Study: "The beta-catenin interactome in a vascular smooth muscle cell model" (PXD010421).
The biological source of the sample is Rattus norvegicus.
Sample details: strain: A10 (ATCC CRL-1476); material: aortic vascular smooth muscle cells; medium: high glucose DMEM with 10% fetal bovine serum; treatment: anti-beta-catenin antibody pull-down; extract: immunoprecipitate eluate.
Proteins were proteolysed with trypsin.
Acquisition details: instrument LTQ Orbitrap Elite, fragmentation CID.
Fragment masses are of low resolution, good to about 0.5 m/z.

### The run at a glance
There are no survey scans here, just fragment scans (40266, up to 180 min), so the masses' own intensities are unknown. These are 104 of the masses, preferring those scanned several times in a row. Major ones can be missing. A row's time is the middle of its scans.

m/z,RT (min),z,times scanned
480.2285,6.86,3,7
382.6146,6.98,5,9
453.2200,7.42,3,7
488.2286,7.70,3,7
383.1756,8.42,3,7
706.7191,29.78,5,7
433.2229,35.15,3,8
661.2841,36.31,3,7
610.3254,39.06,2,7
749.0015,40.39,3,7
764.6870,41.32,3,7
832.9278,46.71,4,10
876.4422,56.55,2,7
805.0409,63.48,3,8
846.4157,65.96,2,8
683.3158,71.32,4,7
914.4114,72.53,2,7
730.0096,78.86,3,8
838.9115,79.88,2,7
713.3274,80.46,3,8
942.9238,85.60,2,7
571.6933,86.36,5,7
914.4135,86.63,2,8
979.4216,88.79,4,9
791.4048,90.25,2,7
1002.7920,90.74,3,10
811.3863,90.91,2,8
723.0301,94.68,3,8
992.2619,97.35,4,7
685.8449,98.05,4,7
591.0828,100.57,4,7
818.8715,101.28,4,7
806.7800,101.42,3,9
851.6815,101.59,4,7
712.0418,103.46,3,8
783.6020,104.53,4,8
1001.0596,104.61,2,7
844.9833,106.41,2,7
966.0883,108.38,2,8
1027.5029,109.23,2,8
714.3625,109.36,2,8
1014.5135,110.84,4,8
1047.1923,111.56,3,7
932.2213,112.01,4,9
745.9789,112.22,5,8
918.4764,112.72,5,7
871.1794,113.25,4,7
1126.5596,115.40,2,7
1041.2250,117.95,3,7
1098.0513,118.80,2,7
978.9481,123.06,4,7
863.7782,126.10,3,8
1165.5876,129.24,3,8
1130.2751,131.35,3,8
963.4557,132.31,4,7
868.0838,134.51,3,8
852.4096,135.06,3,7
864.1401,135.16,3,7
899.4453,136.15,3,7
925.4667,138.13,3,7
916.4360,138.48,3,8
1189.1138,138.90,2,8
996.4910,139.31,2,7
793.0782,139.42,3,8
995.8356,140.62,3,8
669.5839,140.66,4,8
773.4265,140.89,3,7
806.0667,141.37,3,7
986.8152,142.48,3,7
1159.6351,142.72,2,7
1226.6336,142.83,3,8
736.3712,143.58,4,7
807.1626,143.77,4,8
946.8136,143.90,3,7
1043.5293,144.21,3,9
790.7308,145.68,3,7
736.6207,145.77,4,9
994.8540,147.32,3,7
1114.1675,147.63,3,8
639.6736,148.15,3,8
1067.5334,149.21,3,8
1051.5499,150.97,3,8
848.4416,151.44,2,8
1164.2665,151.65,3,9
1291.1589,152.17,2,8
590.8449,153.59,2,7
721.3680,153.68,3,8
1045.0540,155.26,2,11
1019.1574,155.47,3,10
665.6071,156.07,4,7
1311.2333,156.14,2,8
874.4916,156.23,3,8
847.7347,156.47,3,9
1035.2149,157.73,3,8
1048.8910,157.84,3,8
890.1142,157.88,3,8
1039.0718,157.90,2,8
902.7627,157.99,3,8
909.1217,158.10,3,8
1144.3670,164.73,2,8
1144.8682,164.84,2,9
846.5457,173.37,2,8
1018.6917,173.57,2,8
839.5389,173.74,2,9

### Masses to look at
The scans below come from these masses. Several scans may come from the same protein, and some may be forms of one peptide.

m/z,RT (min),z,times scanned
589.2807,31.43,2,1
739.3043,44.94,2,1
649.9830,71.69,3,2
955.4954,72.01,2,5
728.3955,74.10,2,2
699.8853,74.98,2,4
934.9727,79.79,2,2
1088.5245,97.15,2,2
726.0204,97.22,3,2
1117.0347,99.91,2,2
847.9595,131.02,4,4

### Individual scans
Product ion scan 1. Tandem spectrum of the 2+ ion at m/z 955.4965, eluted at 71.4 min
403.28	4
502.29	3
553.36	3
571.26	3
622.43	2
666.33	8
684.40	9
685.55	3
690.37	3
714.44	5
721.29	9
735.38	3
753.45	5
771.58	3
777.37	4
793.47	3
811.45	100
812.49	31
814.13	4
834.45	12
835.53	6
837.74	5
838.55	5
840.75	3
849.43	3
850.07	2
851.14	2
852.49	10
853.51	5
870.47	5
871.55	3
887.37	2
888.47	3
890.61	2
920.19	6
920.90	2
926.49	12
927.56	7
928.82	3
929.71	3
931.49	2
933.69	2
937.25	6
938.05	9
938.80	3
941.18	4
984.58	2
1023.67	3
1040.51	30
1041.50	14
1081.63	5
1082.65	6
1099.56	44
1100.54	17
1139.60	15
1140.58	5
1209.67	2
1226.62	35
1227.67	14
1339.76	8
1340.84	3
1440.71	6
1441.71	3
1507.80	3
Fragment annotation: 403.28: y(3); 502.29: y(4); 553.36: b(6)-H2O; 571.26: b(6); 666.33: b(7)-H2O; 684.40: b(7); 685.55: b(7) M+1; 714.44: y(6); 721.29: y(13)(2+); 753.45: b(8)-H2O; 771.58: b(8); 793.47: y(7)-H2O; 811.45: y(7); 812.49: y(7) M+1; 849.43: y(16)(2+); 852.49: b(9)-H2O; 853.51: b(9)-H2O M+1; 870.47: b(9); 871.55: b(9) M+1; 926.49: y(8); 927.56: y(8) M+1; 984.58: b(10); 1040.51: y(9); 1041.50: y(9) M+1; 1081.63: b(11)-H2O; 1082.65: b(11)-NH3; 1099.56: b(11); 1100.54: b(11) M+1; 1139.60: y(10); 1140.58: y(10) M+1; 1209.67: y(11)-NH3; 1226.62: y(11); 1227.67: y(11) M+1; 1339.76: y(12); 1340.84: y(12) M+1; 1440.71: y(13); 1441.71: y(13) M+1; 1507.80: b(15)
Peptide: VLAGETLSVNDPPDVLDR
Estimated confidence: confident
Next best: none close

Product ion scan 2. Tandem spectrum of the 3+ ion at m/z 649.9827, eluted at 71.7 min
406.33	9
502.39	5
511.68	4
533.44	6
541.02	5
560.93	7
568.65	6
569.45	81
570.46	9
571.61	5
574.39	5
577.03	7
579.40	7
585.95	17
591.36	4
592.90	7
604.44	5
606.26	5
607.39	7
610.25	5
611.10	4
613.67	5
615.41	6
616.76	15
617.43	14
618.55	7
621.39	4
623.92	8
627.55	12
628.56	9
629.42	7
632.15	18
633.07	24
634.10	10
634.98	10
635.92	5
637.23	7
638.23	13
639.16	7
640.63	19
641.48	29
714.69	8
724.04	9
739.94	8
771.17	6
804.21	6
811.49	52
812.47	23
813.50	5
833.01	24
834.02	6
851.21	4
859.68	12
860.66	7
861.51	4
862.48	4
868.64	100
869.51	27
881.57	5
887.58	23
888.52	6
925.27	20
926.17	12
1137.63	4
Relative to scan 1, this peptide measures about 37.95 Da heavier. Recurring here: that scan's y(4) and y(7). Moved by the same mass, divided by the ion's charge: that scan's b(11) to 1137.63, y(13)(2+) to 739.94, y(16)(2+) to 868.64.
Fragment annotation: 406.33: y(7)(2+); 502.39: y(4); 569.45: b(11)(2+); 617.43: y(5); 618.55: y(5) M+1; 623.92: y(11)-H2O(2+); 633.07: y(11)(2+); 724.04: b(14)(2+); 739.94: y(13)(2+); 811.49: y(7); 812.47: y(7) M+1; 833.01: y(15)(2+); 868.64: y(16)(2+); 887.58: b(17)(2+); 925.27: y(17)(2+); 1137.63: b(11)
Peptide: VLAGETLSVNDPPDVLDR with a calcium ion in place of two protons (+37.947 Da) (unlocalised)
Estimated confidence: probable
Next best: none close

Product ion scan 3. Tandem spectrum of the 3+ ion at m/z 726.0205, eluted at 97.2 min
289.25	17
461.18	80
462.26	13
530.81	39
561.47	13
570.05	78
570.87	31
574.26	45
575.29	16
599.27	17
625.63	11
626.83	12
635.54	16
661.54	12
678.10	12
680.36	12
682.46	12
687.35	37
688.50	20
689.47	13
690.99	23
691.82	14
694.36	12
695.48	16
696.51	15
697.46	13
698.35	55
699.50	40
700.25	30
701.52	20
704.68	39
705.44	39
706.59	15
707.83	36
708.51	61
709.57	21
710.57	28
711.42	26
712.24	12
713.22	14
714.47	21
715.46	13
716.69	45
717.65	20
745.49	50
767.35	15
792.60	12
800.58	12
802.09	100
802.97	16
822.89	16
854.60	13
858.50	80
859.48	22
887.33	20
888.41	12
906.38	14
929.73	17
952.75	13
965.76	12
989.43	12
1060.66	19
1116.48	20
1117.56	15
Fragment annotation: 289.25: y(2); 461.18: y(4); 462.26: y(4) M+1; 530.81: y(9)(2+); 574.26: y(5); 575.29: y(5) M+1; 599.27: b(5); 680.36: b(6)-H2O; 687.35: y(6); 688.50: y(6) M+1; 698.35: b(6); 745.49: b(12)(2+); 800.58: y(7); 802.09: b(13)(2+); 858.50: b(14)(2+); 1060.66: y(9); 1116.48: b(9); 1117.56: b(9) M+1
Peptide: C(cam)IDPIVC(cam)EEPYLLIGDNR
Estimated confidence: confident
Next best: none close

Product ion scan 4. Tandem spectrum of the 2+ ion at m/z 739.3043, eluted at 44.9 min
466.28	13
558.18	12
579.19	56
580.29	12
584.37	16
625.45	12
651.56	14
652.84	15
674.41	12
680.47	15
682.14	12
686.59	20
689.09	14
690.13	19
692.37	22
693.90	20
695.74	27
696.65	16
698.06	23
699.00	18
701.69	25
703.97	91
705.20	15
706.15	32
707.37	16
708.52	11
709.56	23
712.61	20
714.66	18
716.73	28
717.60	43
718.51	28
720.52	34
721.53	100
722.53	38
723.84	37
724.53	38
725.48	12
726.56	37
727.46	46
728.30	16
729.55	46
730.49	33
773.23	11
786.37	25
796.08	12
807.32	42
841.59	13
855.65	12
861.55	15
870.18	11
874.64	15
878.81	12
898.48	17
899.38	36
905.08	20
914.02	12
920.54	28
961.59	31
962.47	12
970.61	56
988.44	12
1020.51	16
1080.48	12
Fragment annotation: 558.18: b(5); 579.19: y(4); 580.29: y(4) M+1; 692.37: y(5); 786.37: b(7); 807.32: y(6); 899.38: b(8); 920.54: y(7); 1080.48: y(8)
Peptide: (pyro)-QTGQC(cam)LDIDEC(cam)R
Estimated confidence: probable
Next best: none close

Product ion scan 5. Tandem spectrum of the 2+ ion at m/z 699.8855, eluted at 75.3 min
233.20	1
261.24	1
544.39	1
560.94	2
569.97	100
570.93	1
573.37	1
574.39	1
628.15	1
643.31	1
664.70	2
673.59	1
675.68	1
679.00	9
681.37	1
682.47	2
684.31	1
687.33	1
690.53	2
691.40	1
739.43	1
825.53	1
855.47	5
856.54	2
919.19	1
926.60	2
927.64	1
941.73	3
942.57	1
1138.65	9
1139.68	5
Fragment annotation: 560.94: y(11)-H2O(2+); 569.97: y(11)(2+); 574.39: y(5); 825.53: b(8); 855.47: y(8); 856.54: y(8) M+1; 1138.65: y(11) or b(11)
Peptide: LFPDAPLALEANK
Estimated confidence: confident
Next best: none close

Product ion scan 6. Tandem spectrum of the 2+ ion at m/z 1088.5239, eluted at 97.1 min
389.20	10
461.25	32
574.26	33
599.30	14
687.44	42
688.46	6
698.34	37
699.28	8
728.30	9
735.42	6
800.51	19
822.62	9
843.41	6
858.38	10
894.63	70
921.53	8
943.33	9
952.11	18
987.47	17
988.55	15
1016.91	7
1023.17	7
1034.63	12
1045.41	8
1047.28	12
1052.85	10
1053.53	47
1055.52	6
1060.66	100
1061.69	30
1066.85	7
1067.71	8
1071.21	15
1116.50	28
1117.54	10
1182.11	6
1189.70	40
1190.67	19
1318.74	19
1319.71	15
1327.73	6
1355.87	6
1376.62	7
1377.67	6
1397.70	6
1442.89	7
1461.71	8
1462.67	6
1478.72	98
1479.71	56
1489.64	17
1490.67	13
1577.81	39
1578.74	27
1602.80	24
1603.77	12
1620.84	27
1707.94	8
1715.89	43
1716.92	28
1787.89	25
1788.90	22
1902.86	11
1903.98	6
Same neutral mass as scan 3, at another charge and at about the same time. Shared peaks include that scan's b(5), b(6), b(9), y(4), y(5), y(6), y(7) and y(9).
Fragment annotation: 389.20: b(3); 461.25: y(4); 574.26: y(5); 599.30: b(5); 687.44: y(6); 688.46: y(6) M+1; 698.34: b(6); 699.28: b(6) M+1; 800.51: y(7); 858.38: b(7); 894.63: y(15)(2+); 952.11: y(16)(2+); 987.47: b(8); 1060.66: y(9); 1061.69: y(9) M+1; 1116.50: b(9); 1117.54: b(9) M+1; 1189.70: y(10); 1190.67: y(10) M+1; 1318.74: y(11); 1319.71: y(11) M+1; 1376.62: b(11); 1377.67: b(11) M+1; 1478.72: y(12); 1479.71: y(12) M+1; 1489.64: b(12); 1490.67: b(12) M+1; 1577.81: y(13); 1578.74: y(13) M+1; 1602.80: b(13); 1603.77: b(13) M+1; 1715.89: b(14); 1716.92: b(14) M+1; 1787.89: y(15); 1788.90: y(15) M+1; 1902.86: y(16); 1903.98: y(16) M+1
Peptide: C(cam)IDPIVC(cam)EEPYLLIGDNR
Estimated confidence: confident
Next best: none close

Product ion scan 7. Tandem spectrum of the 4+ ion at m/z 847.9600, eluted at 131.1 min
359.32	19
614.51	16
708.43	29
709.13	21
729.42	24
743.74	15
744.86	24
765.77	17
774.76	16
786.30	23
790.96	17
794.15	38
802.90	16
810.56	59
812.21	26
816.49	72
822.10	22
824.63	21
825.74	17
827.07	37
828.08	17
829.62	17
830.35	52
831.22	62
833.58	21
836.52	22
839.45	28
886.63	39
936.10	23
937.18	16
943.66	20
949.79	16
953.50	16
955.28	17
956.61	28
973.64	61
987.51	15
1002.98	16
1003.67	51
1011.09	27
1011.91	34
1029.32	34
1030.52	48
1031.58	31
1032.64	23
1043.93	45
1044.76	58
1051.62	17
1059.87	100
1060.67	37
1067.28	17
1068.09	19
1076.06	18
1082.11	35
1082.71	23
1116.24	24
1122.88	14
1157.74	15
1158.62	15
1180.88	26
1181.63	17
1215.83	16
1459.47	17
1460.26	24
Fragment annotation: 359.32: y(3); 614.51: y(6); 729.42: y(7); 839.45: y(15)(2+); 936.10: y(25)(3+); 943.66: y(9); 1002.98: b(18)(2+); 1030.52: y(10); 1031.58: y(10) M+1; 1059.87: b(19)(2+); 1076.06: y(19)(2+); 1116.24: b(20)(2+) or y(20)-H2O(2+); 1459.47: b(27)(2+)
Peptide: VADNLAIQLTTVTEDKYEILQSVDDAAIVIK
Estimated confidence: probable
Next best: none close

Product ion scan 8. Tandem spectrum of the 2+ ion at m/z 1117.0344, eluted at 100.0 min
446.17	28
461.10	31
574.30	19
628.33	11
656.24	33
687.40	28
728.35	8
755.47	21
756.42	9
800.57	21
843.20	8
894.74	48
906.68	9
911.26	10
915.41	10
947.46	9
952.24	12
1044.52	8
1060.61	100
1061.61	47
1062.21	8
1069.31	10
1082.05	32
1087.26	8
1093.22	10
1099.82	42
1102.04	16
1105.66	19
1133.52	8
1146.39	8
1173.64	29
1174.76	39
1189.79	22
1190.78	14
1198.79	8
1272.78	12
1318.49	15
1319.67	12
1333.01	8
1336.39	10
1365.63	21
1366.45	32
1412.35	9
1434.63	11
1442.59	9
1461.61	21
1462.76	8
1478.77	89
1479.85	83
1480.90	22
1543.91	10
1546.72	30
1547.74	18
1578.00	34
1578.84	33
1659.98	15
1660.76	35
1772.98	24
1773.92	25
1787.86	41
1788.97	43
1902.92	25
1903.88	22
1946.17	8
Compared with scan 3, the neutral mass is about 57.01 Da heavier. Shared peaks include that scan's y(4), y(5), y(6), y(7) and y(9). Shifted by that mass: scan 3's b(5) to 656.24, b(6) to 755.47, b(9) to 1173.64.
Fragment annotation: 446.17: b(3); 461.10: y(4); 574.30: y(5); 628.33: a(5); 656.24: b(5); 687.40: y(6); 755.47: b(6); 756.42: b(6) M+1; 800.57: y(7); 894.74: y(15)(2+); 915.41: b(7); 952.24: y(16)(2+); 1044.52: b(8); 1060.61: y(9); 1061.61: y(9) M+1; 1173.64: b(9); 1189.79: y(10); 1190.78: y(10) M+1; 1318.49: y(11); 1319.67: y(11) M+1; 1461.61: y(12)-NH3; 1462.76: y(12)-NH3 M+1; 1478.77: y(12); 1479.85: y(12) M+1; 1546.72: b(12); 1547.74: b(12) M+1; 1578.00: y(13); 1578.84: y(13) M+1; 1659.98: b(13); 1772.98: b(14); 1773.92: b(14) M+1; 1787.86: y(15); 1788.97: y(15) M+1; 1902.92: y(16); 1903.88: y(16) M+1
Peptide: (cam)-C(cam)IDPIVC(cam)EEPYLLIGDNR
Estimated confidence: likely
Next best: none close

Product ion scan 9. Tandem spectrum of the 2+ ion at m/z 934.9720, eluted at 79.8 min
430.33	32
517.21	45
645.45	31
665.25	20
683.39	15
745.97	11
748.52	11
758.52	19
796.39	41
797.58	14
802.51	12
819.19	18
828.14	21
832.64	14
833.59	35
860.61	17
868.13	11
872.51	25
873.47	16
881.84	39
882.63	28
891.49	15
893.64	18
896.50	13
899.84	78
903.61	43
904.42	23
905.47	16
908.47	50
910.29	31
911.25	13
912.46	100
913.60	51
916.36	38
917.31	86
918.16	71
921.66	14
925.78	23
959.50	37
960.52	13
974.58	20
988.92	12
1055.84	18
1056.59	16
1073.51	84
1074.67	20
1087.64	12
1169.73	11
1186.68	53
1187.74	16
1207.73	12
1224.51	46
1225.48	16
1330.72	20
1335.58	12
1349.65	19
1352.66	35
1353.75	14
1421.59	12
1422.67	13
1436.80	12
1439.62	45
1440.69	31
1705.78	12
Fragment annotation: 430.33: y(4); 517.21: y(5); 645.45: y(6); 665.25: b(6)-H2O; 683.39: b(6); 758.52: y(7); 796.39: b(7); 797.58: b(7) M+1; 828.14: y(15)(2+); 872.51: y(8); 873.47: y(8) M+1; 910.29: b(8); 911.25: b(8) M+1; 925.78: p-H2O(2+); 959.50: y(9); 960.52: y(9) M+1; 1073.51: y(10); 1074.67: y(10) M+1; 1186.68: y(11); 1187.74: y(11) M+1; 1224.51: b(11); 1225.48: b(11) M+1; 1335.58: b(12)-NH3; 1349.65: y(12); 1352.66: b(12); 1353.75: b(12) M+1; 1421.59: b(13)-H2O; 1422.67: b(13)-NH3; 1436.80: y(13); 1439.62: b(13); 1440.69: b(13) M+1; 1705.78: b(16)-NH3
Peptide: DVFASYLNSNIQSPSVK
Estimated confidence: confident
Next best: none close

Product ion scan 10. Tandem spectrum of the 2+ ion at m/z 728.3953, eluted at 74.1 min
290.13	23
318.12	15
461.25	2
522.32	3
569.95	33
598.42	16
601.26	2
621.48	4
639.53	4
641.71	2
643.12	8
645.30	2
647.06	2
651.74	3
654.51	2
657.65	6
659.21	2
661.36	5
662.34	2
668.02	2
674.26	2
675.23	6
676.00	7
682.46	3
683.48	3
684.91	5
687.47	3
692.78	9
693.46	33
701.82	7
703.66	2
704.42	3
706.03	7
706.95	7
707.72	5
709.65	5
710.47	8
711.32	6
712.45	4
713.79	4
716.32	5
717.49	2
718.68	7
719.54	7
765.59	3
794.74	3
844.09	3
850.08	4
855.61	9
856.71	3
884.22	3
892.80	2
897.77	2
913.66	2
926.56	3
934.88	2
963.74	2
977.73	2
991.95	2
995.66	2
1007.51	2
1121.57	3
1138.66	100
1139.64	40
Fragment annotation: 290.13: a(2); 318.12: b(2); 461.25: y(4); 569.95: y(11)(2+); 601.26: b(5); 645.30: y(6); 855.61: y(8); 856.71: y(8) M+1; 926.56: y(9); 977.73: b(9)-H2O; 995.66: b(9); 1121.57: y(11)-NH3; 1138.66: y(11); 1139.64: y(11) M+1
Peptide: (cam)-LFPDAPLALEANK
Estimated confidence: probable
Next best: none close

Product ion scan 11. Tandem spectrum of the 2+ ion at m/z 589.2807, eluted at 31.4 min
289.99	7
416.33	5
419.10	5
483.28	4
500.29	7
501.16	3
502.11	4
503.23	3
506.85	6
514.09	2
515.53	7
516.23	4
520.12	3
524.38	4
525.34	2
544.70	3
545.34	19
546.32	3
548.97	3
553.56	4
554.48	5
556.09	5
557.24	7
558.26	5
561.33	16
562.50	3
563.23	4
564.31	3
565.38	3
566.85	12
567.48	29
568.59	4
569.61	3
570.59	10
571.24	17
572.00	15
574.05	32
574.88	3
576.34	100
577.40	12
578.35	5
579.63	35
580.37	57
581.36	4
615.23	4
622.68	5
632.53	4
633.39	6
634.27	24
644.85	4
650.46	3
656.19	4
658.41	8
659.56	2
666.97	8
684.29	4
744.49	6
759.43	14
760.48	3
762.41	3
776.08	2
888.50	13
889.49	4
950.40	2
Fragment annotation: 416.33: y(3); 419.10: b(3); 502.11: b(4)-H2O; 520.12: b(4); 545.34: y(4); 546.32: y(4) M+1; 580.37: p-H2O(2+); 615.23: b(5)-H2O; 633.39: b(5); 658.41: y(5); 659.56: y(5) M+1; 759.43: y(6); 760.48: y(6) M+1; 762.41: b(6); 888.50: y(7); 889.49: y(7) M+1
Peptide: C(cam)EETIEQLR
Estimated confidence: confident
Next best: none close

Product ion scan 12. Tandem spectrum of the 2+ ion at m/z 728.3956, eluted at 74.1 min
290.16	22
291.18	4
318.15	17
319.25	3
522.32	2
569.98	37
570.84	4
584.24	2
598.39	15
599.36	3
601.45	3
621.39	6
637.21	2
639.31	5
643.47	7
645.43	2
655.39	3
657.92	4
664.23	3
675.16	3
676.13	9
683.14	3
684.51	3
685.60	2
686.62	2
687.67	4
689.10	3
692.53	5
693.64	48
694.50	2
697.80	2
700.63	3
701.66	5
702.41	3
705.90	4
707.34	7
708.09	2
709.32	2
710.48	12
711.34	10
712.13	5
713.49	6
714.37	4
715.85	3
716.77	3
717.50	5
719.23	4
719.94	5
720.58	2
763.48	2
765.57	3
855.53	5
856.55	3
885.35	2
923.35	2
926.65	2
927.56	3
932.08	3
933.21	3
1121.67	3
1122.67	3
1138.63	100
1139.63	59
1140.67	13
Fragment annotation: -
Peptide: no peptide assigned

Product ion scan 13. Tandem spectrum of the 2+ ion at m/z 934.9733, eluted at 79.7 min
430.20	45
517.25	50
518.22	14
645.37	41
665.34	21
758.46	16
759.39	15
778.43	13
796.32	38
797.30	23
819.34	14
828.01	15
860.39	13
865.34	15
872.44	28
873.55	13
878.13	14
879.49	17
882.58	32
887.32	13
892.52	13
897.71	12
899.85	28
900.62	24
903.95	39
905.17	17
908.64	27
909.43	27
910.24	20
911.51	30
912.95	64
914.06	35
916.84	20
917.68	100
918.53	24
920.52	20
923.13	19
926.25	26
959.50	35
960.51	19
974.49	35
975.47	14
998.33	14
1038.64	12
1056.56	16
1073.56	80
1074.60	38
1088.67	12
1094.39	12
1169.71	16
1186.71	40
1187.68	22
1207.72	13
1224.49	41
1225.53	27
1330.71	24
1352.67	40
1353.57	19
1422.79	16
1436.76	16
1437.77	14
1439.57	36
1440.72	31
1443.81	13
Same precursor as scan 9 and at about the same time. Shared peaks include scan 9's y(6), y(7), y(8), y(9), y(10), y(11), y(13) and y(15)(2+).
Fragment annotation: 430.20: y(4); 517.25: y(5); 518.22: y(5) M+1; 645.37: y(6); 665.34: b(6)-H2O; 758.46: y(7); 778.43: b(7)-H2O; 796.32: b(7); 797.30: b(7) M+1; 828.01: y(15)(2+); 872.44: y(8); 873.55: y(8) M+1; 959.50: y(9); 960.51: y(9) M+1; 1073.56: y(10); 1074.60: y(10) M+1; 1094.39: b(10)-NH3; 1186.71: y(11); 1187.68: y(11) M+1; 1224.49: b(11); 1225.53: b(11) M+1; 1352.67: b(12); 1353.57: b(12) M+1; 1436.76: y(13); 1437.77: y(13) M+1; 1439.57: b(13); 1440.72: b(13) M+1
Peptide: DVFASYLNSNIQSPSVK
Estimated confidence: confident
Next best: none close

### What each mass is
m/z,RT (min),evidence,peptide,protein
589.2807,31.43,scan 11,C(cam)EETIEQLR,Zcchc8
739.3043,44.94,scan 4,(pyro)-QTGQC(cam)LDIDEC(cam)R,Fbln5
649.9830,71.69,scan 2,VLAGETLSVNDPPDVLDR with a calcium ion in place of two protons (+37.947 Da); the site is not settled,Ilf3
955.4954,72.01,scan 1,VLAGETLSVNDPPDVLDR,Ilf3
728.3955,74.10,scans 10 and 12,(cam)-LFPDAPLALEANK,Ilf3
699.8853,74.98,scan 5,LFPDAPLALEANK,Ilf3
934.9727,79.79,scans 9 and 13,DVFASYLNSNIQSPSVK,Zcchc8
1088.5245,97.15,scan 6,C(cam)IDPIVC(cam)EEPYLLIGDNR,Fbln5
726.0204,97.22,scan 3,C(cam)IDPIVC(cam)EEPYLLIGDNR,Fbln5
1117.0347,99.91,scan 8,(cam)-C(cam)IDPIVC(cam)EEPYLLIGDNR (uncertain),"Fbln5, if the peptide is right"
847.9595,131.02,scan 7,VADNLAIQLTTVTEDKYEILQSVDDAAIVIK,Ilf3

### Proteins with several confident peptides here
- Scans 1, 2, 5, 7 and 10: 3 peptides of Interleukin enhancer-binding factor 3 (Ilf3, Q9JIL3). These scans cover residues 128-158, 183-200 and 588-600 of its 897 residues.
- Scans 3, 4 and 6: 2 peptides of Fibulin-5 (Fbln5, Q9WVH8). These scans cover residues 36-47 and 314-331 of its 448 residues. Scan 8 may belong here too.
- Scans 9, 11 and 13: 2 peptides of Zinc finger CCHC domain-containing protein 8 (Zcchc8, D3ZUL8). These scans cover residues 58-66 and 398-414 of its 695 residues.